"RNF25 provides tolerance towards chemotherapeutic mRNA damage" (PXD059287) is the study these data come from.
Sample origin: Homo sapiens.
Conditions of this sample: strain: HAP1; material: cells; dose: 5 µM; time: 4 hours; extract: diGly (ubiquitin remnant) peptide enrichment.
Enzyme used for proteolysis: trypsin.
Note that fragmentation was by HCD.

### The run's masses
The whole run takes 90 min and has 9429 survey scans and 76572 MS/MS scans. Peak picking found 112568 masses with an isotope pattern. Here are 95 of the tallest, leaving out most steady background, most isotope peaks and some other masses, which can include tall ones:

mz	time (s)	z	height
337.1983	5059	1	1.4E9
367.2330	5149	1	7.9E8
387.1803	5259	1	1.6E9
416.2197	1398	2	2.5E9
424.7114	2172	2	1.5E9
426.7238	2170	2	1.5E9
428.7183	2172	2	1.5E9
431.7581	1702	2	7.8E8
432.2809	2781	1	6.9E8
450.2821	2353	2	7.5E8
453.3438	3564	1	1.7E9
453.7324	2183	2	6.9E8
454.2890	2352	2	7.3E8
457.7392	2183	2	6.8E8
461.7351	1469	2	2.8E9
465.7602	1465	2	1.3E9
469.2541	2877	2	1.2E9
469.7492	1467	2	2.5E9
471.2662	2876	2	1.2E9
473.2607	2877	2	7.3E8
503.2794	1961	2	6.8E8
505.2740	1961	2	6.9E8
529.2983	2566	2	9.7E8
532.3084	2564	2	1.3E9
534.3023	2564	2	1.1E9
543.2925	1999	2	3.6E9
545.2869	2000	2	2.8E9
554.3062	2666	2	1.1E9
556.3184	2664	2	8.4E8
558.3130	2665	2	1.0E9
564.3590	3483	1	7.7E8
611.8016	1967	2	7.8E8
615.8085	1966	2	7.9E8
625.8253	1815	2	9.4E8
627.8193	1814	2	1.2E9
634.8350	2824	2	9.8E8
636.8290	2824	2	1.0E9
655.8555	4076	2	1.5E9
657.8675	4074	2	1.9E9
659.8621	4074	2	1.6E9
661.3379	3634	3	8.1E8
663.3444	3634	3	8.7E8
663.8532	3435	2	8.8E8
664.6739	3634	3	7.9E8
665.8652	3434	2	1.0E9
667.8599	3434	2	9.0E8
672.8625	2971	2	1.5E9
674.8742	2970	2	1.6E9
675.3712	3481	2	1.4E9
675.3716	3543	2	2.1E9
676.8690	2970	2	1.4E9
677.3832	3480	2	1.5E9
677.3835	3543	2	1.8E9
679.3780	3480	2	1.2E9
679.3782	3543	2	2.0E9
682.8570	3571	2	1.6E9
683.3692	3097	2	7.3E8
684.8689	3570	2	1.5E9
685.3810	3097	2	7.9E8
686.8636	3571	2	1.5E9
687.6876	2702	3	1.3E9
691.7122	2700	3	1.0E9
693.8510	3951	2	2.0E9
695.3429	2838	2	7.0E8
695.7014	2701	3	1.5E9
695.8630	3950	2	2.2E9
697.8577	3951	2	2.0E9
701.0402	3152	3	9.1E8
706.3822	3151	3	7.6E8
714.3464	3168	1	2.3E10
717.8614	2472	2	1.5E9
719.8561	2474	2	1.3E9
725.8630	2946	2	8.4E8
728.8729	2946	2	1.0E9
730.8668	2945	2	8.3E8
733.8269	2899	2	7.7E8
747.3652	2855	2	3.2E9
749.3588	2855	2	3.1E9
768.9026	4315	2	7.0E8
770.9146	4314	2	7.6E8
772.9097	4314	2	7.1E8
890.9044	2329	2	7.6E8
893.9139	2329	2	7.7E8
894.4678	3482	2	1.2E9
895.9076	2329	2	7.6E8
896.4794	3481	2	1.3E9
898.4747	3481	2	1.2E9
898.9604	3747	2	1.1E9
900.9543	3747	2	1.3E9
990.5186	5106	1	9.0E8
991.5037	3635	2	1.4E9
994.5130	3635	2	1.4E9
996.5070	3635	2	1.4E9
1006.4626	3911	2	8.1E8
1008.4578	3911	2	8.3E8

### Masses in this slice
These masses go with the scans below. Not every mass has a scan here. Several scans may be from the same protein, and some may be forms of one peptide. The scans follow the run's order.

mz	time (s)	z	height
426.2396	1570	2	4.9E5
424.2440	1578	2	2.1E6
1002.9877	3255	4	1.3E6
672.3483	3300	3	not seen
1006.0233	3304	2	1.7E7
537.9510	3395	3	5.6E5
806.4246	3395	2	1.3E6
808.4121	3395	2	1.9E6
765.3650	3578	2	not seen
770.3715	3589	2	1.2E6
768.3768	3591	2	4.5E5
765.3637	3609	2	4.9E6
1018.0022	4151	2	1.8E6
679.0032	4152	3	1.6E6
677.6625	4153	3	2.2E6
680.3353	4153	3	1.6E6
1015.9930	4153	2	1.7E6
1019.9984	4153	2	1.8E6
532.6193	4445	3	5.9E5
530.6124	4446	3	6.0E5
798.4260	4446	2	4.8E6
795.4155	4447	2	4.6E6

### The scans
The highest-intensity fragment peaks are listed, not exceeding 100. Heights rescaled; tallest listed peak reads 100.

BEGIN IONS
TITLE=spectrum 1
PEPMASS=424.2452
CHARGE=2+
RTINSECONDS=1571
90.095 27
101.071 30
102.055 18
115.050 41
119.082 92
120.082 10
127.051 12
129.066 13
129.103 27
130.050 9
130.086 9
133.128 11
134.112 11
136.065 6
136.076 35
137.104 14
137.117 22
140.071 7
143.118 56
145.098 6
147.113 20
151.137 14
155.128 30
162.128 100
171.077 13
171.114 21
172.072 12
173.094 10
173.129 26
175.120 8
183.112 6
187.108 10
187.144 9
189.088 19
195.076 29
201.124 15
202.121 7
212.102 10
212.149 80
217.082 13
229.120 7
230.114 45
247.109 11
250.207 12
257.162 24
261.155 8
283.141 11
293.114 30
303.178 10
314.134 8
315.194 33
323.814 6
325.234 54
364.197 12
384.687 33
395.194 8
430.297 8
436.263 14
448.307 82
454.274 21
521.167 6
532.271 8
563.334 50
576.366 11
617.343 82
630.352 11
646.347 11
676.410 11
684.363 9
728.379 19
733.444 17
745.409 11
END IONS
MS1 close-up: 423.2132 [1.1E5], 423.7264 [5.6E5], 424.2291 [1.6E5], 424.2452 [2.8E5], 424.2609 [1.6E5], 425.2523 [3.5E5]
Likeliest peptide: GGGIDPTVK[Label:2H(4)]
Match confidence: high, 99%
Other possibilities: none
Source protein: Gem-associated protein 5 (GEMIN5, Q8TEQ6)
Explained peaks: 448.31 = y4 | 563.33 = y5 | 115.05 = b2 | 733.44 = y7 | 151.14 = y1 | 250.21 = y2 | 172.07 = b3 | 676.41 = y6 | 133.13 = y1-H2O | 134.11 = y1-NH3 | 430.30 = y4-H2O

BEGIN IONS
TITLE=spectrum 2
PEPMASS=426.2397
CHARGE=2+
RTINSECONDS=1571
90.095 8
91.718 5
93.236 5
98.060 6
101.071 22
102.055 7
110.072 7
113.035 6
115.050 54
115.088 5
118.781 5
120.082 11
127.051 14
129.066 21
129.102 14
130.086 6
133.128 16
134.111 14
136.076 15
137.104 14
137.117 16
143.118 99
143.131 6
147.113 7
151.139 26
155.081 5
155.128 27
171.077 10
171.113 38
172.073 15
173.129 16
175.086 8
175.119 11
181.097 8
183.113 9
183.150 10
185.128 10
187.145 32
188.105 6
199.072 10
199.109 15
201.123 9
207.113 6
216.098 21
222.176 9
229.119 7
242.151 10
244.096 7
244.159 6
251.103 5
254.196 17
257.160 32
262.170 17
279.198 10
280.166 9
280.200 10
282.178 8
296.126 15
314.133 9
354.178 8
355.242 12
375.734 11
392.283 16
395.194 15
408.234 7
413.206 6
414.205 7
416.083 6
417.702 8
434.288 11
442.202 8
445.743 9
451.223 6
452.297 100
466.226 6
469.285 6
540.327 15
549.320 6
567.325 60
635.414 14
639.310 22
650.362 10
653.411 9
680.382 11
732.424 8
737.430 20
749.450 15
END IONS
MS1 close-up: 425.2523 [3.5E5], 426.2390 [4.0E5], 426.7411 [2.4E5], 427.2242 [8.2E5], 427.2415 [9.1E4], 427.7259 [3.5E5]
Against scan 1, this peptide measures about 3.99 Da heavier. Shared peaks include that scan's b2 and b3. Shifted by that mass: that scan's y1 to 155.13, y2 to 254.20, y4 to 452.30, y5 to 567.33, y7 to 737.43.
Likeliest peptide: GGGIDPTVK[Label:13C(6)15N(2)]
Match confidence: high, 99%
Other possibilities: none
Source protein: Gem-associated protein 5 (GEMIN5, Q8TEQ6)
Explained peaks: 452.30 = y4 | 567.33 = y5 | 115.05 = b2 | 155.13 = y1 | 737.43 = y7 | 254.20 = y2 | 137.12 = y1-H2O | 296.13 = internal DPT-H2O | 172.07 = b3 | 355.24 = y3 | 434.29 = y4-H2O | 314.13 = internal DPT | 413.21 = internal DPTV

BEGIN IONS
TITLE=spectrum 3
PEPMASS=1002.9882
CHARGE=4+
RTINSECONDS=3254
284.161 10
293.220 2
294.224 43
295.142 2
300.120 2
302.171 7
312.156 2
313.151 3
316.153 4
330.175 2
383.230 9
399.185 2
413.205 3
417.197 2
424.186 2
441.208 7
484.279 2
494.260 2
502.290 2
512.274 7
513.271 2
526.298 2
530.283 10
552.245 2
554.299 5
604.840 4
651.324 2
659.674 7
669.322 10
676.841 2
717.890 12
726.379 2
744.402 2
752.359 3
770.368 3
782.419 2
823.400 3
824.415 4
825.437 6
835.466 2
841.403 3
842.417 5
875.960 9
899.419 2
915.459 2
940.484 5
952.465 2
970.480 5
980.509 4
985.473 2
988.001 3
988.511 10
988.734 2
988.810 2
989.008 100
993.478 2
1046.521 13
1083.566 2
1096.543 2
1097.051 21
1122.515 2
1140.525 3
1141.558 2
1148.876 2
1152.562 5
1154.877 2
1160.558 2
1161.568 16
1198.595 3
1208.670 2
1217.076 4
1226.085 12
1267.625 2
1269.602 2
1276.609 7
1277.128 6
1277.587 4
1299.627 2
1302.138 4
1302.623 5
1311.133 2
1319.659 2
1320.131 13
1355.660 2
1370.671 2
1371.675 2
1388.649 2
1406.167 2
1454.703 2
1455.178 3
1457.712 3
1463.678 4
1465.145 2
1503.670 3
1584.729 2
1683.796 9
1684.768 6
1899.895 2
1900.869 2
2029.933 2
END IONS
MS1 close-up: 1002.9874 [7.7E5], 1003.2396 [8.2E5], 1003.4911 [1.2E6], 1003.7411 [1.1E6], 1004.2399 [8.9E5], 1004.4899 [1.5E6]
Likeliest peptide: TLSVEPSQQLDTASTEETDPETSQPEPNR[Label:13C(6)]PSELDLR[Label:13C(6)]
Match confidence: high, 99%
Other possibilities: none
Source protein: Gem-associated protein 5 (GEMIN5, Q8TEQ6)
Explained peaks: 989.01 = y17(2+) | 294.22 = y2 | 1097.05 = y19(2+) | 1161.57 = y20(2+) | 1046.52 = y18(2+) | 1320.13 = y23(2+) | 717.89 = y12(2+) | 1226.09 = y21(2+) | 284.16 = b3-H2O | 669.32 = internal PSQQLD | 530.28 = b5 | 383.23 = b4-H2O | 875.96 = y15(2+) | 512.27 = b5-H2O | 302.17 = b3 | 441.21 = internal PSQQ | 659.67 = y17(3+) | 1276.61 = y22(2+) | 825.44 = y14(2+) | 842.42 = b8 | 970.48 = b9 | 1152.56 = y20-H2O(2+) | 940.48 = y16(2+) | 1463.68 = y26(2+) | 604.84 = y10(2+) | 316.15 = internal SVE | 824.42 = b8-H2O | 1217.08 = y21-H2O(2+) | 313.15 = internal PSQ | 1455.18 = y26-NH3(2+) | 413.21 = internal SVEP | 1457.71 = b14 | 1198.60 = b11 | 502.29 = a5 | 1355.66 = y24(2+) | 1406.17 = y25(2+) | 1899.90 = b18-H2O | 1083.57 = b10 | 1299.63 = b12 | 835.47 = y7 | 295.14 = internal PSQ-H2O | 1371.68 = b13+i | 1208.67 = y10 | 1370.67 = b13 | 1311.13 = y23-H2O(2+) | 1900.87 = b18-NH3 | 952.47 = b9-H2O | 1160.56 = y31(3+)

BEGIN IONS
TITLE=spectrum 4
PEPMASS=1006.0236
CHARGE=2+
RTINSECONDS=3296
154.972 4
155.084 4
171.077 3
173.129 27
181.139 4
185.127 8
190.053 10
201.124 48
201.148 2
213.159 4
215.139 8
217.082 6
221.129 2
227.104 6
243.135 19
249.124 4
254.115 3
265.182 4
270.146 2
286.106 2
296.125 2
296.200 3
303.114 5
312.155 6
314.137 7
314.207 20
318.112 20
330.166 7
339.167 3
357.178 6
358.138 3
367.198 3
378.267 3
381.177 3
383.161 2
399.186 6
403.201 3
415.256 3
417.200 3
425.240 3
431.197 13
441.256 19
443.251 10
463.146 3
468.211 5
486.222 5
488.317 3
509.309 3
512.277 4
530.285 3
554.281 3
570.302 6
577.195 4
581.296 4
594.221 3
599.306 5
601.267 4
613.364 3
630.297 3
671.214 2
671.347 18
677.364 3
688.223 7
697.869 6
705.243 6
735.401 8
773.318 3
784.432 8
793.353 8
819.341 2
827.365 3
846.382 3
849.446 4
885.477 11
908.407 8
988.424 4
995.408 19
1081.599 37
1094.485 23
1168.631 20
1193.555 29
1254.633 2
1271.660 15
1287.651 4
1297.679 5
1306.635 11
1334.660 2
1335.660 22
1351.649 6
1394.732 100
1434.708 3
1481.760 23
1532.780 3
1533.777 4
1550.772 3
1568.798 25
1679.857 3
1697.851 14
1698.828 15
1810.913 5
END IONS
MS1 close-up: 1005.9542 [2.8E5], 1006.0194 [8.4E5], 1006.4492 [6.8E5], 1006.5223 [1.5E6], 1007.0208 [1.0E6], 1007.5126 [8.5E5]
Likeliest peptide: TVIESSPESPVTITEPYR[Label:13C(6)]
Match confidence: high, 99%
Other possibilities: none
Source protein: Gem-associated protein 5 (GEMIN5, Q8TEQ6)
Explained peaks: 1394.73 = y12 | 201.12 = b2 | 1081.60 = y9 | 173.13 = a2 | 1568.80 = y14 | 1481.76 = y13 | 1168.63 = y10 | 314.21 = b3 | 243.14 = internal IE | 441.26 = y3 | 671.35 = y5 | 1697.85 = y15 | 885.48 = y7 | 443.25 = b4 | 215.14 = internal TI | 784.43 = y6 | 314.14 = internal SPE | 330.17 = internal IES | 312.16 = internal IES-H2O | 227.10 = internal PE | 217.08 = internal ES | 697.87 = y12(2+) | 570.30 = y4 | 599.31 = b6-H2O | 1297.68 = y11 | 1810.91 = y16 | 213.16 = internal VI | 512.28 = b5-H2O | 181.14 = y1 | 530.29 = b5 | 417.20 = internal IESS | 425.24 = b4-H2O | 1550.77 = y14-H2O | 296.20 = b3-H2O | 415.26 = a4 | 296.13 = internal SPE-H2O

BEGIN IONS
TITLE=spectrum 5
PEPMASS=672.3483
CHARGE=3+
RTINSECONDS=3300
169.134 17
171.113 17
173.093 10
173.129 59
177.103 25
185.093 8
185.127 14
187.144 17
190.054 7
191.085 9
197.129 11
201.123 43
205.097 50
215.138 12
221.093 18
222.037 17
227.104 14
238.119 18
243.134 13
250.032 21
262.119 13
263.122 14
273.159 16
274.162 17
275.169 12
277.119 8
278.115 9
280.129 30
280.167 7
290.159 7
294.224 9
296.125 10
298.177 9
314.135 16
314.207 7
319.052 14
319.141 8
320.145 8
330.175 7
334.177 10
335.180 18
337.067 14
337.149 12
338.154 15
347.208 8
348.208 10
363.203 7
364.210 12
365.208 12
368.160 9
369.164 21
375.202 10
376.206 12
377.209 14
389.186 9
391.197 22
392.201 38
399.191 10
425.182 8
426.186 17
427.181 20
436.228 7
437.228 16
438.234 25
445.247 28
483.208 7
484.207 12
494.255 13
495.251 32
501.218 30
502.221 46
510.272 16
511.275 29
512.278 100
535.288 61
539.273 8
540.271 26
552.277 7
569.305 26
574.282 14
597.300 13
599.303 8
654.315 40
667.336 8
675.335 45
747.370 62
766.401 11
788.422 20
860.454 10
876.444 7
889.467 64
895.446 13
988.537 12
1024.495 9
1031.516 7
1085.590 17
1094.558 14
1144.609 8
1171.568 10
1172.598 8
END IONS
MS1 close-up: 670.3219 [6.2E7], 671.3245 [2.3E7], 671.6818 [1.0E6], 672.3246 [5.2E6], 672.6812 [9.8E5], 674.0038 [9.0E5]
Relative to scan 4, this peptide measures about 3.99 Da heavier. The peaks in common include that scan's b2 and b3. Moved by the same mass: that scan's y1 to 185.13, y3 to 445.25, y4 to 574.28, y5 to 675.34, y6 to 788.42.
Likeliest peptide: TVIESSPESPVTITEPYR[Label:13C(6)15N(4)]
Match confidence: high, 99%
Other possibilities: none
Source protein: Gem-associated protein 5 (GEMIN5, Q8TEQ6)
Explained peaks: 512.28 = b5-H2O | 889.47 = y7 | 173.13 = a2 | 675.34 = y5 | 201.12 = b2 | 445.25 = y3 | 788.42 = y6 | 1085.59 = y9 | 314.14 = internal SPE | 574.28 = y4 | 185.13 = y1 | 988.54 = y8 | 296.13 = internal SPE-H2O | 298.18 = internal PVT | 599.30 = b6-H2O | 280.17 = internal PVT-H2O | 314.21 = b3 | 436.23 = y7-H2O(2+)

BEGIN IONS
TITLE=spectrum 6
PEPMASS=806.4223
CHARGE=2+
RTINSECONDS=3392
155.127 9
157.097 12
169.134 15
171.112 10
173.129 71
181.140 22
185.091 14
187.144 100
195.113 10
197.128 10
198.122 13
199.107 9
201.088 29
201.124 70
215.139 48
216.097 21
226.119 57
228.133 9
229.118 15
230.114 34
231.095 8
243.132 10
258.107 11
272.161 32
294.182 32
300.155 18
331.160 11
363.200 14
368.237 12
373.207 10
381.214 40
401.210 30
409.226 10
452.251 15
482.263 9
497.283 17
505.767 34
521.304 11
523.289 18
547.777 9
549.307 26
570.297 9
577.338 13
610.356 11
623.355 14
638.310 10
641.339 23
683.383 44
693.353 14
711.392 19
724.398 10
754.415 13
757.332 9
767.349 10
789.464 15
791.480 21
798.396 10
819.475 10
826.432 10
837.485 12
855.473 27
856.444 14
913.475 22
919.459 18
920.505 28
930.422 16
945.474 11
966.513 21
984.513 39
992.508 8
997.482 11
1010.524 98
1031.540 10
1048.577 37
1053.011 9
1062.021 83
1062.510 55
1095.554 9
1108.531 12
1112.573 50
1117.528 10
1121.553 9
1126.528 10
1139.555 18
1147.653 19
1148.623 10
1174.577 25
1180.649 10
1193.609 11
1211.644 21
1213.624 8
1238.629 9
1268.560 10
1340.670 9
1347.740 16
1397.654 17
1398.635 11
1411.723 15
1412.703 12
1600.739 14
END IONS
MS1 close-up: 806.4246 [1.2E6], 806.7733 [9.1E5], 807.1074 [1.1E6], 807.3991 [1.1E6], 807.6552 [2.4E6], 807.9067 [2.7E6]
Likeliest peptide: TVAEVQETLAEM[Oxidation]IR[Label:13C(6)]
Match confidence: high, 99%
Other possibilities: none
Source protein: Gem-associated protein 5 (GEMIN5, Q8TEQ6)
Explained peaks: 173.13 = a2 | 201.12 = b2 | 1112.57 = y9 | 984.51 = y8 | 1048.58 = y9-CH4SO | 272.16 = b3 | 855.47 = y7 | 641.34 = y5 | 181.14 = y1 | 1211.64 = y10 | 966.51 = y8-H2O | 300.16 = internal VAE | 1411.72 = y12 | 754.42 = y6 | 577.34 = y5-CH4SO | 570.30 = y4 | 1095.55 = y9-NH3 | 547.78 = y9-H2O(2+) | 482.26 = b5-H2O | 1340.67 = y11

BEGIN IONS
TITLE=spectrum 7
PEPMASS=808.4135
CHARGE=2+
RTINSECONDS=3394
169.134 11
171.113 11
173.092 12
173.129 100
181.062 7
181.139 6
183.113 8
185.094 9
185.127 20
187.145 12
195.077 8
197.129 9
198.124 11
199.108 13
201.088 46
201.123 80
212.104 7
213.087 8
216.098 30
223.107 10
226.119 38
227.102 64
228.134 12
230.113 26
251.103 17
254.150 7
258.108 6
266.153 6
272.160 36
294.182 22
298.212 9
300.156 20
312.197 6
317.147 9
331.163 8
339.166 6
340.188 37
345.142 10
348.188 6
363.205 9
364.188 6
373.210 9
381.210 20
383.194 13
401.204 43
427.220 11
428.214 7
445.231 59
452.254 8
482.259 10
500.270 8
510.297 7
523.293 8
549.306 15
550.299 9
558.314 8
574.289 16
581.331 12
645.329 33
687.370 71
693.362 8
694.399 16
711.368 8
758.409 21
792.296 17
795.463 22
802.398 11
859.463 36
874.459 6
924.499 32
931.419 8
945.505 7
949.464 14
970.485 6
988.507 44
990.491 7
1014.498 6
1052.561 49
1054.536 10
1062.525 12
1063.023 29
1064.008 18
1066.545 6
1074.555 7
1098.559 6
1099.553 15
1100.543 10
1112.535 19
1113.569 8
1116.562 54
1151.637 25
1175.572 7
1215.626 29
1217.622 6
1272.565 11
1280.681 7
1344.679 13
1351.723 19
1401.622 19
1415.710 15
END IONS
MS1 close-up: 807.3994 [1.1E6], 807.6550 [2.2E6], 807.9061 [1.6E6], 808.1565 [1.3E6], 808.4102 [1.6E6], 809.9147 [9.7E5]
Against scan 6, this peptide measures about 3.98 Da heavier. Recurring here: that scan's b2 and b3. Moved by the same mass: that scan's y1 to 185.13, y4 to 574.29, y5 to 645.33, y6 to 758.41, y7 to 859.46.
Likeliest peptide: TVAEVQETLAEM[Oxidation]IR[Label:13C(6)15N(4)]
Match confidence: high, 99%
Other possibilities: none
Source protein: Gem-associated protein 5 (GEMIN5, Q8TEQ6)
Explained peaks: 173.13 = a2 | 201.12 = b2 | 1116.56 = y9 | 1052.56 = y9-CH4SO | 988.51 = y8 | 401.20 = b4 | 859.46 = y7 | 272.16 = b3 | 645.33 = y5 | 924.50 = y8-CH4SO | 1215.63 = y10 | 1151.64 = y10-CH4SO | 795.46 = y7-CH4SO | 758.41 = y6 | 185.13 = y1 | 300.16 = internal VAE | 574.29 = y4 | 1415.71 = y12 | 383.19 = b4-H2O | 1344.68 = y11 | 581.33 = y5-CH4SO | 482.26 = b5-H2O | 298.21 = y2 | 373.21 = a4 | 500.27 = b5 | 183.11 = b2-H2O | 1280.68 = y11-CH4SO | 254.15 = b3-H2O | 428.21 = y3-NH3 | 970.49 = y8-H2O | 1098.56 = y9-H2O

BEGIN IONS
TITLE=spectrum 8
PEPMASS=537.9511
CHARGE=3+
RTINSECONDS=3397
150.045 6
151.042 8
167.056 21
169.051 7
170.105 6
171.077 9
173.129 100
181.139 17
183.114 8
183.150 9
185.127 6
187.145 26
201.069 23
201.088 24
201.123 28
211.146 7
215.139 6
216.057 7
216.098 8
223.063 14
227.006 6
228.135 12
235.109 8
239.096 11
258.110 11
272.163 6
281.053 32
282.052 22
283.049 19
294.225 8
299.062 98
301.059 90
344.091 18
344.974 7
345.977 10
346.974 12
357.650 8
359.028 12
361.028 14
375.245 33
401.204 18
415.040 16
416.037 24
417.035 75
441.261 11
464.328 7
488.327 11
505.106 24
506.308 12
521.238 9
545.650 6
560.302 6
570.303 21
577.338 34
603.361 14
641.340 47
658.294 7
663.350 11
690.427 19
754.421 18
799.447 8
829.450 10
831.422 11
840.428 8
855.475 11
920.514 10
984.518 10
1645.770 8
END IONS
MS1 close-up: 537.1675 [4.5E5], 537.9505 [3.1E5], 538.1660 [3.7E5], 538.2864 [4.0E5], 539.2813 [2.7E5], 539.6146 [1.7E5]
Same neutral mass as scan 6, in a different charge state and at about the same time. Recurring here: scan 6's b2, b3, y1, y4, y5, y6, y7 and y8.
Likeliest peptide: TVAEVQETLAEM[Oxidation]IR[Label:13C(6)]
Match confidence: high, 99%
Other possibilities: none
Source protein: Gem-associated protein 5 (GEMIN5, Q8TEQ6)
Explained peaks: 173.13 = a2 | 641.34 = y5 | 577.34 = y5-CH4SO | 201.12 = b2 | 570.30 = y4 | 690.43 = y6-CH4SO | 401.20 = b4 | 754.42 = y6 | 181.14 = y1 | 506.31 = y4-CH4SO | 441.26 = y3 | 855.48 = y7 | 920.51 = y8-CH4SO | 984.52 = y8 | 294.23 = y2 | 183.11 = b2-H2O | 272.16 = b3

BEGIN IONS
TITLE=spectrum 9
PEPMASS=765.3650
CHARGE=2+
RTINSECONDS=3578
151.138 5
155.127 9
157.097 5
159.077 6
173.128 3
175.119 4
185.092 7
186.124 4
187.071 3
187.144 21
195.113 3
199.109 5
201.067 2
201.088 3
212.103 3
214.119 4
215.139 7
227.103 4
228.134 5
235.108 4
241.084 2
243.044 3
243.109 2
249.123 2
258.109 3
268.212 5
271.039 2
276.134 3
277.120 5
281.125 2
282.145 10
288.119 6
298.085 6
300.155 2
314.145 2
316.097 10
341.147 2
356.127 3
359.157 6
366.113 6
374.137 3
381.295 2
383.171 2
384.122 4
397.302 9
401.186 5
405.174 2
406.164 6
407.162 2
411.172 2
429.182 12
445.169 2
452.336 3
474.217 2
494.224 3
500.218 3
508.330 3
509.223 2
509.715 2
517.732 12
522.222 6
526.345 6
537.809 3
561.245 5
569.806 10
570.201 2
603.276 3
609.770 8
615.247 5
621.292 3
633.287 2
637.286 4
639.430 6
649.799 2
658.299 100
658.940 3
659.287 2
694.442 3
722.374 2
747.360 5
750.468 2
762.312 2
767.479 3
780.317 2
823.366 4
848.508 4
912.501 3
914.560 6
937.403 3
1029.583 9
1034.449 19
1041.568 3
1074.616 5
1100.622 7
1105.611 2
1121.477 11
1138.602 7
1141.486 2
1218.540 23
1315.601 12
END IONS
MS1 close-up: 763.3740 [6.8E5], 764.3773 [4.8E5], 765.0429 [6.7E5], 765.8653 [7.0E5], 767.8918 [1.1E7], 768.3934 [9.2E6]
Likeliest peptide: TLPPSPNWYC[+125.0477]AR
Match confidence: fairly high, 90%
Other possibilities: none
Source protein: Gem-associated protein 5 (GEMIN5, Q8TEQ6)
Explained peaks: 658.30 = y10(2+) | 1218.54 = y9 | 187.14 = a2 | 1034.45 = y7 | 1315.60 = y10 | 517.73 = y7(2+) | 1121.48 = y8 | 282.15 = internal PPS | 609.77 = y9(2+) | 215.14 = b2 | 185.09 = internal PS | 157.10 = internal PS-CO | 561.25 = y8(2+) | 637.29 = y4 | 823.37 = y5 | 175.12 = y1 | 212.10 = internal PN | 195.11 = internal PP | 937.40 = y6 | 509.22 = y7-NH3(2+) | 474.22 = y3

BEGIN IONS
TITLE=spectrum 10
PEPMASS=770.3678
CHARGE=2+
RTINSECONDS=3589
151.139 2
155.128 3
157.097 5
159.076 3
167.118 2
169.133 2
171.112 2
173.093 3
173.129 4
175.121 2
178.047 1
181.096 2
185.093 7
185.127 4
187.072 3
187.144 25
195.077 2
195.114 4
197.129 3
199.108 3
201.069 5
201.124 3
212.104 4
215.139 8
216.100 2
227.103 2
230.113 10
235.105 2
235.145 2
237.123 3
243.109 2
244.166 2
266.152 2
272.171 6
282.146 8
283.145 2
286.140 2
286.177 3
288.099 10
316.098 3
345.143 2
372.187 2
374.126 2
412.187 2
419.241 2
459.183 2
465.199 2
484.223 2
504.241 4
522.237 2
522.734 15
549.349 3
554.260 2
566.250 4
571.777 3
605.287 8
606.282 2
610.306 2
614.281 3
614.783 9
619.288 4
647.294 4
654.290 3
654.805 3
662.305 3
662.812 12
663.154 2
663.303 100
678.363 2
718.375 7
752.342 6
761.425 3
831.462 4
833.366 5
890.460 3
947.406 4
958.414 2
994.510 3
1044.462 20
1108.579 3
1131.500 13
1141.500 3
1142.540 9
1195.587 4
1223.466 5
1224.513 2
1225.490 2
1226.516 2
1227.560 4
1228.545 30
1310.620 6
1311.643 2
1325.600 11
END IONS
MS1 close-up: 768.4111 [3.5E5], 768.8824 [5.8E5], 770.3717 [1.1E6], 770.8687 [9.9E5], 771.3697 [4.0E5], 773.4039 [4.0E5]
Compared with scan 9, this peptide measures about 10.01 Da heavier. Shared peaks include that scan's b2. Moved by the same mass: that scan's y1 to 185.13, y3 to 484.22, y5 to 833.37, y6 to 947.41, y7 to 1044.46.
Likeliest peptide: TLPPSPNWYC[+125.0477]AR[+10.0083]
Match confidence: fairly high, 90%
Other possibilities: none
Source protein: Gem-associated protein 5 (GEMIN5, Q8TEQ6)
Explained peaks: 663.30 = y10(2+) | 1228.55 = y9 | 187.14 = a2 | 1044.46 = y7 | 522.73 = y7(2+) | 1131.50 = y8 | 1325.60 = y10 | 614.78 = y9(2+) | 215.14 = b2 | 282.15 = internal PPS | 185.09 = internal PS | 157.10 = internal PS-CO | 833.37 = y5 | 195.11 = internal PP | 566.25 = y8(2+) | 212.10 = internal PN | 947.41 = y6 | 185.13 = y1 | 197.13 = b2-H2O | 167.12 = y1-H2O | 484.22 = y3

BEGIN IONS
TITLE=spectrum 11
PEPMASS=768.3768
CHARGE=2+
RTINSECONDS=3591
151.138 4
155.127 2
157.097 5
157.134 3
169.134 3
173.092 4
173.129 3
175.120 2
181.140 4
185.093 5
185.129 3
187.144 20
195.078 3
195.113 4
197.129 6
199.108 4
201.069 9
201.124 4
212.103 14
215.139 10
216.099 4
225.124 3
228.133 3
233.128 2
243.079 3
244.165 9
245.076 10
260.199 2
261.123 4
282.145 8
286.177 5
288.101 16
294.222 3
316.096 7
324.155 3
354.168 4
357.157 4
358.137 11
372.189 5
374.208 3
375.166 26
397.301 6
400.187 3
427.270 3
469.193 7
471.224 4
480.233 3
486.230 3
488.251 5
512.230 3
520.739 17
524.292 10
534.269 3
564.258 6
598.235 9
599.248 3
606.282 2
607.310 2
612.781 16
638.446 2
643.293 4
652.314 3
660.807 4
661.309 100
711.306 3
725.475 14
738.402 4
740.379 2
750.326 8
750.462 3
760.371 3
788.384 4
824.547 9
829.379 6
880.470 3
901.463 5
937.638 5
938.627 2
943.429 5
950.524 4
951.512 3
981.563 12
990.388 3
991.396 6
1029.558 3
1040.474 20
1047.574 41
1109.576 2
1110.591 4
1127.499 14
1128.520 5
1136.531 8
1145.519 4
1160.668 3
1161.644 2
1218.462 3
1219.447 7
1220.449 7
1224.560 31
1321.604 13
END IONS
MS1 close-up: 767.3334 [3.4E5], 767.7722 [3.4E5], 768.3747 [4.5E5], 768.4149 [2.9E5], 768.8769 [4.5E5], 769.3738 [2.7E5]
Relative to scan 9, the neutral mass is about 6.02 Da heavier. Recurring here: that scan's b2. Shifted by that mass: scan 9's y1 to 181.14, y3 to 480.23, y5 to 829.38, y6 to 943.43, y7 to 1040.47.
Likeliest peptide: TLPPSPNWYC[+125.0477]AR[+6.0201]
Match confidence: fairly high, 90%
Other possibilities: none
Source protein: Gem-associated protein 5 (GEMIN5, Q8TEQ6)
Explained peaks: 661.31 = y10(2+) | 1224.56 = y9 | 1040.47 = y7 | 187.14 = a2 | 520.74 = y7(2+) | 612.78 = y9(2+) | 1127.50 = y8 | 1321.60 = y10 | 215.14 = b2 | 282.15 = internal PPS | 564.26 = y8(2+) | 829.38 = y5 | 197.13 = b2-H2O | 943.43 = y6 | 643.29 = y4 | 181.14 = y1 | 652.31 = y10-H2O(2+) | 512.23 = y7-NH3(2+) | 480.23 = y3

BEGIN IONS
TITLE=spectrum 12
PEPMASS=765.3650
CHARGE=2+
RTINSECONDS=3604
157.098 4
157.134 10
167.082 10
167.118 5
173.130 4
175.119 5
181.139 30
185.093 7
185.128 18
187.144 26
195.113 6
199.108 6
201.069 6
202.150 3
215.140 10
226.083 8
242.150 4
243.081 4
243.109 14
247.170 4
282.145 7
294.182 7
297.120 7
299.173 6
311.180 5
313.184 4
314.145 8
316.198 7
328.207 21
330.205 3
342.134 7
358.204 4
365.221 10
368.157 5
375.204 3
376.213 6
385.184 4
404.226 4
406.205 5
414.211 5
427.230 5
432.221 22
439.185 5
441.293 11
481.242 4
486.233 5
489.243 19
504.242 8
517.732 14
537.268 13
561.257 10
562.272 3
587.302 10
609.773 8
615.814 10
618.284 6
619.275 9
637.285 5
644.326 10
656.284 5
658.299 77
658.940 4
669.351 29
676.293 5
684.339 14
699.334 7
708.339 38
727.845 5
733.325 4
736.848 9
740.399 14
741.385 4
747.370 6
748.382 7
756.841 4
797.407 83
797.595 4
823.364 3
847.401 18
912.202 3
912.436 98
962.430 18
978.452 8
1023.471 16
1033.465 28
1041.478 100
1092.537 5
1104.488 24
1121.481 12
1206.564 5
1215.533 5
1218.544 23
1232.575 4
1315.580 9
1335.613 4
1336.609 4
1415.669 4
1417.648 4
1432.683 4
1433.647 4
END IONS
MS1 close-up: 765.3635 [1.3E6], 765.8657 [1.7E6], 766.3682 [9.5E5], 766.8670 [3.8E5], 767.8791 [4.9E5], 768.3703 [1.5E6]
Same precursor as scan 9 and at about the same time. Shared peaks include that scan's y4, y5, y7(2+), y8, y9, y9(2+), y10 and y10(2+).
Likeliest peptide: TLPPSPNWYC[+125.0477]AR
Match confidence: fairly high, 90%
Other possibilities: none
Source protein: Gem-associated protein 5 (GEMIN5, Q8TEQ6)
Explained peaks: 658.30 = y10(2+) | 187.14 = a2 | 1218.54 = y9 | 517.73 = y7(2+) | 1121.48 = y8 | 215.14 = b2 | 1315.58 = y10 | 609.77 = y9(2+) | 294.18 = b3-H2O | 175.12 = y1 | 637.29 = y4 | 823.36 = y5

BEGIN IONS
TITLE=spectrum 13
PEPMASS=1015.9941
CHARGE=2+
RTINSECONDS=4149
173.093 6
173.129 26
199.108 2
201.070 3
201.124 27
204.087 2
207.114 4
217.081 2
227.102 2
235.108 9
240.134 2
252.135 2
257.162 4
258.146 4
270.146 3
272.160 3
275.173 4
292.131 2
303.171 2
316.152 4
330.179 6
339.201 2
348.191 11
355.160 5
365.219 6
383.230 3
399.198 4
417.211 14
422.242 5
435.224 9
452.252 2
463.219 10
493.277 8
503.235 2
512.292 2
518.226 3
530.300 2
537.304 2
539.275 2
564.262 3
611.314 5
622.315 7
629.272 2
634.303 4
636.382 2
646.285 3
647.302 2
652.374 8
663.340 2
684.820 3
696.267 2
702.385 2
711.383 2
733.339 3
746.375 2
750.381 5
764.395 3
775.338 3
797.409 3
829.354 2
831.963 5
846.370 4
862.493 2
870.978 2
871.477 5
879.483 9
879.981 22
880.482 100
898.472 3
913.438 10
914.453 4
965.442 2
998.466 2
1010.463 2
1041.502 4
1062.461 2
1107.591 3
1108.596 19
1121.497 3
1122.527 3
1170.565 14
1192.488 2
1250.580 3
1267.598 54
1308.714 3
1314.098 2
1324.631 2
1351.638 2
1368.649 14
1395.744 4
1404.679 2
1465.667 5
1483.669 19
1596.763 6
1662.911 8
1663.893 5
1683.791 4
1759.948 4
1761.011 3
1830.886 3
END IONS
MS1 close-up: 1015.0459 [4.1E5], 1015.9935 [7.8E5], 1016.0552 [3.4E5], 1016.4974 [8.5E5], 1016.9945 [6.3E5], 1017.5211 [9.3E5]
Likeliest peptide: SIFSLDTPEQYQEAFQK
Match confidence: high, 99%
Other possibilities: none
Source protein: Gem-associated protein 5 (GEMIN5, Q8TEQ6)
Explained peaks: 1267.60 = y10 | 201.12 = b2 | 173.13 = a2 | 1483.67 = y12 | 1368.65 = y11 | 417.21 = b4-H2O | 348.19 = b3 | 463.22 = internal FSLD | 913.44 = y7 | 235.11 = internal FS | 435.22 = b4 | 493.28 = y4 | 622.32 = y5 | 330.18 = b3-H2O | 1596.76 = y13 | 422.24 = y3 | 355.16 = internal PEQ | 750.38 = y6 | 1465.67 = y12-H2O | 316.15 = internal SLD | 1683.79 = y14 | 207.11 = internal FS-CO | 258.15 = y2-NH3 | 1041.50 = y8 | 257.16 = y2-H2O | 275.17 = y2 | 634.30 = y10(2+) | 646.29 = internal PEQYQ | 1250.58 = y10-NH3 | 518.23 = internal PEQY | 1830.89 = y15 | 764.40 = b7 | 684.82 = y11(2+) | 199.11 = internal TP | 217.08 = internal DT | 1351.64 = y11-NH3 | 746.38 = b7-H2O | 227.10 = internal PE | 530.30 = b5-H2O | 663.34 = b6 | 292.13 = internal QY

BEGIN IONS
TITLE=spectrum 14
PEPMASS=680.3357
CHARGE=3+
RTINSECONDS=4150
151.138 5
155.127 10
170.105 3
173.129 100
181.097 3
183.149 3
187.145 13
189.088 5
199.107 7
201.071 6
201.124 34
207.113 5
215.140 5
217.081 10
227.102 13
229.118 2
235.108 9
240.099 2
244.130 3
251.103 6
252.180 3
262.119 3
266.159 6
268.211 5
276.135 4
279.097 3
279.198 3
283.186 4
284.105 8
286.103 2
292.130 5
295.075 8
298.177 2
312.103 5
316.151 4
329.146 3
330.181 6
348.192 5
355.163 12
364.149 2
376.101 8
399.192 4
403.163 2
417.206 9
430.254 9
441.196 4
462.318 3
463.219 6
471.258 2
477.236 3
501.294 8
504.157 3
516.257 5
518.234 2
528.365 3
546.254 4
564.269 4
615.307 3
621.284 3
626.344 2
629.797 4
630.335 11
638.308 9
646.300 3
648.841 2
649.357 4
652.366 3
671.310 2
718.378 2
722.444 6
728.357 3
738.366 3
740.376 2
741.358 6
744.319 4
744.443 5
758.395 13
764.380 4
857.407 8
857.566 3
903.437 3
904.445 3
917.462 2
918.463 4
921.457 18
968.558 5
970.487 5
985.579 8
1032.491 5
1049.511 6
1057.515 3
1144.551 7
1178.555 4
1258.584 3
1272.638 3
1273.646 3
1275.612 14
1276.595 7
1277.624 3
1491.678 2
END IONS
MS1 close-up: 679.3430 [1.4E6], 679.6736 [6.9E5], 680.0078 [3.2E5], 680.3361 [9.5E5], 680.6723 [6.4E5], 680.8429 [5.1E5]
Against scan 13, this peptide measures about 8.01 Da heavier. Recurring here: that scan's b2, b3 and b7. Moved by the same mass: scan 13's y2 to 283.19, y3 to 430.25, y4 to 501.29, y5 to 630.34, y6 to 758.40.
Likeliest peptide: SIFSLDTPEQYQEAFQK[Label:13C(6)15N(2)]
Match confidence: high, 99%
Other possibilities: none
Source protein: Gem-associated protein 5 (GEMIN5, Q8TEQ6)
Explained peaks: 173.13 = a2 | 201.12 = b2 | 921.46 = y7 | 1275.61 = y10 | 758.40 = y6 | 227.10 = internal PE | 355.16 = internal PEQ | 630.34 = y5 | 155.13 = y1 | 217.08 = internal DT | 235.11 = internal FS | 638.31 = y10(2+) | 430.25 = y3 | 501.29 = y4 | 199.11 = internal TP | 1049.51 = y8 | 741.36 = y6-NH3 | 330.18 = b3-H2O | 463.22 = internal FSLD | 266.16 = y2-NH3 | 1032.49 = y8-NH3 | 348.19 = b3 | 516.26 = y8-H2O(2+) | 189.09 = internal DT-CO | 207.11 = internal FS-CO | 292.13 = internal QY | 316.15 = internal SLD | 283.19 = y2 | 276.14 = internal FQ | 1178.56 = y9 | 629.80 = y10-NH3(2+) | 764.38 = b7 | 181.10 = internal TP-H2O | 904.45 = y7-H2O+i | 903.44 = y7-H2O | 1258.58 = y10-NH3 | 329.15 = internal QEA | 229.12 = internal LD | 1491.68 = y12 | 740.38 = y6-H2O

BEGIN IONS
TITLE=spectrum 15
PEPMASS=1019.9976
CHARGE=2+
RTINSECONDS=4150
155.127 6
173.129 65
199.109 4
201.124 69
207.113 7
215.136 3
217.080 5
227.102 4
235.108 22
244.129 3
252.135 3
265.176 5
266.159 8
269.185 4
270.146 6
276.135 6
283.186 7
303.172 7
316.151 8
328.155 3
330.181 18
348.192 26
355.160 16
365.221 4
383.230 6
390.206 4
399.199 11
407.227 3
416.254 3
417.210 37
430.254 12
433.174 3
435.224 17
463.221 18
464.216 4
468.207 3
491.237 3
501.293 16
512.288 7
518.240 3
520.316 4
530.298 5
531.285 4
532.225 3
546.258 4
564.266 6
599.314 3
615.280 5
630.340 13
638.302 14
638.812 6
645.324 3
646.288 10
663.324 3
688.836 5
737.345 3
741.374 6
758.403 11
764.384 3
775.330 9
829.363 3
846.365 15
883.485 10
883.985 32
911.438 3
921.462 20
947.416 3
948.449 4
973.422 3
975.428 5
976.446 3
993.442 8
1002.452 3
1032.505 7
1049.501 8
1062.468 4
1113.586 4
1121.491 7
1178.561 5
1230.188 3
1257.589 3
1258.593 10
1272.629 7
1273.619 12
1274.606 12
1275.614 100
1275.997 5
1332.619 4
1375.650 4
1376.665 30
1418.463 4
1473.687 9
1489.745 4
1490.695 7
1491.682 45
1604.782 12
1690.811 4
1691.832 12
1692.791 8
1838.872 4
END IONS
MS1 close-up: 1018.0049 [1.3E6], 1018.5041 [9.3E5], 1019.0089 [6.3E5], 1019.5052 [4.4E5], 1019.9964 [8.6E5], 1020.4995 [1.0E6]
Same neutral mass as scan 14, in a different charge state and at about the same time. The peaks in common include scan 14's y5, y6, y7, y8, y9, y10, y10(2+) and y12.
Likeliest peptide: SIFSLDTPEQYQEAFQK[Label:13C(6)15N(2)]
Match confidence: high, 99%
Other possibilities: none
Source protein: Gem-associated protein 5 (GEMIN5, Q8TEQ6)
Explained peaks: 1275.61 = y10 | 201.12 = b2 | 173.13 = a2 | 1491.68 = y12 | 417.21 = b4-H2O | 1376.67 = y11 | 348.19 = b3 | 235.11 = internal FS | 921.46 = y7 | 463.22 = internal FSLD | 330.18 = b3-H2O | 435.22 = b4 | 501.29 = y4 | 355.16 = internal PEQ | 638.30 = y10(2+) | 630.34 = y5 | 430.25 = y3 | 1604.78 = y13 | 758.40 = y6 | 1258.59 = y10-NH3 | 646.29 = internal PEQYQ | 775.33 = internal PEQYQE | 1473.69 = y12-H2O | 316.15 = internal SLD | 1049.50 = y8 | 266.16 = y2-NH3 | 283.19 = y2 | 207.11 = internal FS-CO | 1032.51 = y8-NH3 | 741.37 = y6-NH3 | 155.13 = y1 | 276.14 = internal FQ | 217.08 = internal DT | 530.30 = b5-H2O | 265.18 = y2-H2O | 1178.56 = y9 | 688.84 = y11(2+) | 199.11 = internal TP | 227.10 = internal PE | 1838.87 = y15 | 1257.59 = y10-H2O | 737.35 = y12-H2O(2+) | 407.23 = a4 | 645.32 = b6-H2O | 911.44 = y15-NH3(2+) | 764.38 = b7

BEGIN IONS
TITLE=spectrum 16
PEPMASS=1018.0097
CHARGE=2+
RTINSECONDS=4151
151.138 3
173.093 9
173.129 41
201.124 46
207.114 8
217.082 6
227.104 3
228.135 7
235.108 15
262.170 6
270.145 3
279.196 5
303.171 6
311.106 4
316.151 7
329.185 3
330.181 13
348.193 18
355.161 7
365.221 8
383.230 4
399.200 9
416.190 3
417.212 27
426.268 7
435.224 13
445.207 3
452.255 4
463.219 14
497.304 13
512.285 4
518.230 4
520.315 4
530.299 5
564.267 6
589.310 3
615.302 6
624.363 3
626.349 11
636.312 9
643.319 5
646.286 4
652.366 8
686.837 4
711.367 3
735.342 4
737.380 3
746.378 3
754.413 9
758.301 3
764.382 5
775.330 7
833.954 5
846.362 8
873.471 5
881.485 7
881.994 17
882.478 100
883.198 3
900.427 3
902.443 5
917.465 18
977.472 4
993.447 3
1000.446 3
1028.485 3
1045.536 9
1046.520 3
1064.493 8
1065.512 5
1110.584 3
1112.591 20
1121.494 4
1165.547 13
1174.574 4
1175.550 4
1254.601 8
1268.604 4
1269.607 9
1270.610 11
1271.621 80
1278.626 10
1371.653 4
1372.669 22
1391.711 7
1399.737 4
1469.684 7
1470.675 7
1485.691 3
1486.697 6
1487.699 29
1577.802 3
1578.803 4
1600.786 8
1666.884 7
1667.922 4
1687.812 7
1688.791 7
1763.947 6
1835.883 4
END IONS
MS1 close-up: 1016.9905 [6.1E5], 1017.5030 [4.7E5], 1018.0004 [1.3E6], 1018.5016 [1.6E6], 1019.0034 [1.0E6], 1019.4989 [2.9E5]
Against scan 13, the neutral mass is about 4.03 Da heavier. The peaks in common include scan 13's b2, b3, b4 and b7. Moved by the same mass: that scan's y2 to 279.20, y3 to 426.27, y4 to 497.30, y5 to 626.35, y6 to 754.41.
Likeliest peptide: SIFSLDTPEQYQEAFQK[Label:2H(4)]
Match confidence: high, 99%
Other possibilities: none
Source protein: Gem-associated protein 5 (GEMIN5, Q8TEQ6)
Explained peaks: 1271.62 = y10 | 201.12 = b2 | 173.13 = a2 | 1487.70 = y12 | 417.21 = b4-H2O | 1372.67 = y11 | 917.47 = y7 | 348.19 = b3 | 235.11 = internal FS | 463.22 = internal FSLD | 330.18 = b3-H2O | 435.22 = b4 | 497.30 = y4 | 626.35 = y5 | 754.41 = y6 | 1045.54 = y8 | 636.31 = y10(2+) | 207.11 = internal FS-CO | 1600.79 = y13 | 1254.60 = y10-NH3 | 1687.81 = y14 | 426.27 = y3 | 775.33 = internal PEQYQE | 355.16 = internal PEQ | 1470.68 = y12-NH3 | 1469.68 = y12-H2O | 316.15 = internal SLD | 262.17 = y2-NH3 | 217.08 = internal DT | 764.38 = b7 | 530.30 = b5-H2O | 279.20 = y2 | 686.84 = y11(2+) | 1174.57 = y9 | 646.29 = internal PEQYQ | 735.34 = y12-H2O(2+) | 746.38 = b7-H2O | 151.14 = y1 | 1028.49 = y8-NH3 | 227.10 = internal PE | 737.38 = y6-NH3 | 900.43 = y7-NH3

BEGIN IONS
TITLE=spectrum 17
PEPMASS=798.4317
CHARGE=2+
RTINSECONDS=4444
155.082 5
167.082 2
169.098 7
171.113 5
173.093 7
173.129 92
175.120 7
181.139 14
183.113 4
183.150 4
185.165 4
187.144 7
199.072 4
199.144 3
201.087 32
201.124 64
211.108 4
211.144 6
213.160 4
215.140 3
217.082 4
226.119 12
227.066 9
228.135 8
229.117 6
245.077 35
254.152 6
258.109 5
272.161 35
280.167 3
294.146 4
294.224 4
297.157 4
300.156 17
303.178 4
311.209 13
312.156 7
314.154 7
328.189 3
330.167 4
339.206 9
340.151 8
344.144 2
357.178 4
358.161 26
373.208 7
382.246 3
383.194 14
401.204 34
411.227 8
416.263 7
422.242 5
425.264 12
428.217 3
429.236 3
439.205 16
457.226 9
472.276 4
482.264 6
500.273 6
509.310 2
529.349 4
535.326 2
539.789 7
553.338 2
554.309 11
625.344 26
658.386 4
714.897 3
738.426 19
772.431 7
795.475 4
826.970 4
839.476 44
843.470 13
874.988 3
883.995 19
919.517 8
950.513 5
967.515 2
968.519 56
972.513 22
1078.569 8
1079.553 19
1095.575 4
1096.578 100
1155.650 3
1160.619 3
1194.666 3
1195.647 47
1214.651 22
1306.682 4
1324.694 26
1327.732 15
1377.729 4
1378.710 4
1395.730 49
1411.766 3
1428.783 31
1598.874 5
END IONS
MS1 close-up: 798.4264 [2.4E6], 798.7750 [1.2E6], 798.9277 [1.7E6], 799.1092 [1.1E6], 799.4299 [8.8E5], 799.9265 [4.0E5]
Relative to scan 6, this peptide measures about 15.98 Da lighter. The peaks in common include that scan's b2, b3 and y1. Moved by the same mass: that scan's y4 to 554.31, y5 to 625.34, y6 to 738.43, y7 to 839.48, y8 to 968.52.
Likeliest peptide: TVAEVQETLAEMIR[Label:13C(6)]
Match confidence: fairly high, 90%
Other possibilities: none
Source protein: Gem-associated protein 5 (GEMIN5, Q8TEQ6)
Explained peaks: 1096.58 = y9 | 173.13 = a2 | 201.12 = b2 | 968.52 = y8 | 1395.73 = y12 | 1195.65 = y10 | 839.48 = y7 | 272.16 = b3 | 401.20 = b4 | 201.09 = internal AE | 1324.69 = y11 | 625.34 = y5 | 1079.55 = y9-NH3 | 738.43 = y6 | 300.16 = internal VAE | 383.19 = b4-H2O | 181.14 = y1 | 425.26 = y3 | 554.31 = y4 | 1078.57 = y9-H2O | 228.14 = internal VQ | 187.14 = internal TL-CO | 373.21 = a4 | 173.09 = internal AE-CO | 539.79 = y9-H2O(2+) | 500.27 = b5 | 482.26 = b5-H2O | 254.15 = b3-H2O | 229.12 = internal EV | 171.11 = internal VA | 950.51 = y8-H2O | 258.11 = internal QE | 211.11 = internal EV-H2O | 183.11 = b2-H2O | 472.28 = a5 | 1306.68 = y11-H2O | 294.22 = y2 | 1378.71 = y12-NH3 | 357.18 = internal EVQ | 215.14 = internal TL | 428.22 = internal AEVQ

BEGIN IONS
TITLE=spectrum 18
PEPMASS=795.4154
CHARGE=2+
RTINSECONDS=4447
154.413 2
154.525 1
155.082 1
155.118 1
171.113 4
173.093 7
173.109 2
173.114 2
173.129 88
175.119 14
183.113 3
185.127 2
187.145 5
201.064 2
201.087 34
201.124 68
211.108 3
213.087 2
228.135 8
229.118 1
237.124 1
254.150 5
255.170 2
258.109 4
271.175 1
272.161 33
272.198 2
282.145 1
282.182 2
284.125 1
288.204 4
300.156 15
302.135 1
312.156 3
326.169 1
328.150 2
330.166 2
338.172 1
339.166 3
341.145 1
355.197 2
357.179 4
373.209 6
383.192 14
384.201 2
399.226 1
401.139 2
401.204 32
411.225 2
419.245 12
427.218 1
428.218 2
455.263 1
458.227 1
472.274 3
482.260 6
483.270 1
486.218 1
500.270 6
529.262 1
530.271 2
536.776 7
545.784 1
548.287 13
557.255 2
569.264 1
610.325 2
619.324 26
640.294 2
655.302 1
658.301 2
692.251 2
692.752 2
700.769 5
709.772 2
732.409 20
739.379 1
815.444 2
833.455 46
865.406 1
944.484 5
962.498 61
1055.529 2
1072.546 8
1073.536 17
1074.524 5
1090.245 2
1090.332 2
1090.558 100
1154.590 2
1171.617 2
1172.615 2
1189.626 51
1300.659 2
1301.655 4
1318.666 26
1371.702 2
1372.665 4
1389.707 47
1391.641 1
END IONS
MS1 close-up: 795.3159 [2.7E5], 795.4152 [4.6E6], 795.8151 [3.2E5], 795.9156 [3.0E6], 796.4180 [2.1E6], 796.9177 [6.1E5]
Relative to scan 17, this peptide measures about 6.03 Da lighter. The peaks in common include that scan's b2, b3, b4 and b5. Shifted by that mass: that scan's y4 to 548.29, y5 to 619.32, y6 to 732.41, y7 to 833.46, y8 to 962.50.
Likeliest peptide: TVAEVQETLAEMIR
Match confidence: high, 99%
Other possibilities: none
Source protein: Gem-associated protein 5 (GEMIN5, Q8TEQ6)
Explained peaks: 1090.56 = y9 | 173.13 = a2 | 201.12 = b2 | 962.50 = y8 | 1189.63 = y10 | 1389.71 = y12 | 833.46 = y7 | 201.09 = internal AE | 272.16 = b3 | 401.20 = b4 | 619.32 = y5 | 1318.67 = y11 | 732.41 = y6 | 1073.54 = y9-NH3 | 300.16 = internal VAE | 175.12 = y1 | 383.19 = b4-H2O | 548.29 = y4 | 419.25 = y3 | 1072.55 = y9-H2O | 228.14 = internal VQ | 536.78 = y9-H2O(2+) | 173.09 = internal AE-CO | 482.26 = b5-H2O | 373.21 = a4 | 500.27 = b5 | 944.48 = y8-H2O | 254.15 = b3-H2O | 288.20 = y2 | 357.18 = internal EVQ | 171.11 = internal VA | 258.11 = internal QE | 472.27 = a5 | 339.17 = internal EVQ-H2O | 211.11 = internal EV-H2O | 183.11 = b2-H2O | 1371.70 = y12-H2O | 428.22 = internal AEVQ | 1172.62 = y10-H2O+i | 610.33 = b6-H2O | 1171.62 = y10-H2O | 530.27 = y4-H2O | 185.13 = internal LA | 815.44 = y7-H2O | 1300.66 = y11-H2O | 399.23 = internal VAEV | 458.23 = internal VQET | 486.22 = internal EVQE | 282.15 = internal VAE-H2O | 229.12 = internal EV | 545.78 = y9(2+) | 271.18 = y2-NH3

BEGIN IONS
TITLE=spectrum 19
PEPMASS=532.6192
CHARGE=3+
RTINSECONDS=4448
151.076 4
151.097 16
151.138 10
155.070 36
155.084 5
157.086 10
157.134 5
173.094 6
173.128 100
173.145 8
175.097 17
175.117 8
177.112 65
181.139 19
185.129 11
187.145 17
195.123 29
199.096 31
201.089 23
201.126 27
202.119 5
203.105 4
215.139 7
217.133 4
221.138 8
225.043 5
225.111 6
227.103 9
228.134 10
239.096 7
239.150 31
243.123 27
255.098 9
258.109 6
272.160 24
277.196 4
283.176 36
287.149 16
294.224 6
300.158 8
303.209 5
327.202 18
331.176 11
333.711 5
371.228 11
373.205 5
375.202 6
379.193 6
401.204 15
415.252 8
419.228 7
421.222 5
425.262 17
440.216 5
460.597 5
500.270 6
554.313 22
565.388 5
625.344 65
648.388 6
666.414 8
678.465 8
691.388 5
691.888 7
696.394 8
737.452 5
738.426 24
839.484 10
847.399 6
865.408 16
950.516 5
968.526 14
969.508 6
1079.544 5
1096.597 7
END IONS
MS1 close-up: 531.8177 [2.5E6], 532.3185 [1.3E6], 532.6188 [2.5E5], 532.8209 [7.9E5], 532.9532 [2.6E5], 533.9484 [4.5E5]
Same neutral mass as scan 17, in a different charge state and at about the same time. Shared peaks include scan 17's y2, y3, y4, y5, y6, y7, y8 and y9.
Likeliest peptide: TVAEVQETLAEMIR[Label:13C(6)]
Match confidence: high, 99%
Other possibilities: none
Source protein: Gem-associated protein 5 (GEMIN5, Q8TEQ6)
Explained peaks: 173.13 = a2 | 625.34 = y5 | 201.13 = b2 | 738.43 = y6 | 272.16 = b3 | 554.31 = y4 | 181.14 = y1 | 425.26 = y3 | 401.20 = b4 | 968.53 = y8 | 839.48 = y7 | 300.16 = internal VAE | 1096.60 = y9 | 500.27 = b5 | 294.22 = y2 | 950.52 = y8-H2O | 1079.54 = y9-NH3 | 277.20 = y2-NH3

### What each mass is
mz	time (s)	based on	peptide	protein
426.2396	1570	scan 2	GGGIDPTVK[Label:13C(6)15N(2)]	GEMIN5
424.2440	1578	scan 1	GGGIDPTVK[Label:2H(4)]	GEMIN5
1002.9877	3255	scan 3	TLSVEPSQQLDTASTEETDPETSQPEPNR[Label:13C(6)]PSELDLR[Label:13C(6)]	GEMIN5
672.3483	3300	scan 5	TVIESSPESPVTITEPYR[Label:13C(6)15N(4)]	GEMIN5
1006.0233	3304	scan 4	TVIESSPESPVTITEPYR[Label:13C(6)]	GEMIN5
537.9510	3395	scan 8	TVAEVQETLAEM[Oxidation]IR[Label:13C(6)]	GEMIN5
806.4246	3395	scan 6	TVAEVQETLAEM[Oxidation]IR[Label:13C(6)]	GEMIN5
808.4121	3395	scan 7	TVAEVQETLAEM[Oxidation]IR[Label:13C(6)15N(4)]	GEMIN5
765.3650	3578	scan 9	TLPPSPNWYC[+125.0477]AR	GEMIN5
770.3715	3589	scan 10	TLPPSPNWYC[+125.0477]AR[+10.0083]	GEMIN5
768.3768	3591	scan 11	TLPPSPNWYC[+125.0477]AR[+6.0201]	GEMIN5
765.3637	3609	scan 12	TLPPSPNWYC[+125.0477]AR	GEMIN5
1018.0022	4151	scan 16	SIFSLDTPEQYQEAFQK[Label:2H(4)]	GEMIN5
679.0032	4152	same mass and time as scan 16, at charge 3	SIFSLDTPEQYQEAFQK[Label:2H(4)]	GEMIN5
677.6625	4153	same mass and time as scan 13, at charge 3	SIFSLDTPEQYQEAFQK	GEMIN5
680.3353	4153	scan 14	SIFSLDTPEQYQEAFQK[Label:13C(6)15N(2)]	GEMIN5
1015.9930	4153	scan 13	SIFSLDTPEQYQEAFQK	GEMIN5
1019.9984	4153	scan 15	SIFSLDTPEQYQEAFQK[Label:13C(6)15N(2)]	GEMIN5
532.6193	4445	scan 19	TVAEVQETLAEMIR[Label:13C(6)]	GEMIN5
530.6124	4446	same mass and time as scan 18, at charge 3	TVAEVQETLAEMIR	GEMIN5
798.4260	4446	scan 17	TVAEVQETLAEMIR[Label:13C(6)]	GEMIN5
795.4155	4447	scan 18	TVAEVQETLAEMIR	GEMIN5

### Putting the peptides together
- Scans 1, 2, 3, 4, 5, 6, 7, 8, 9, 10, 11, 12, 13, 14, 15, 16, 17, 18 and 19: 6 peptides of Gem-associated protein 5 (GEMIN5, Q8TEQ6). These scans cover residues 7-18, 274-282, 616-633, 1166-1182, 1309-1344 and 1373-1386 of its 1508 residues.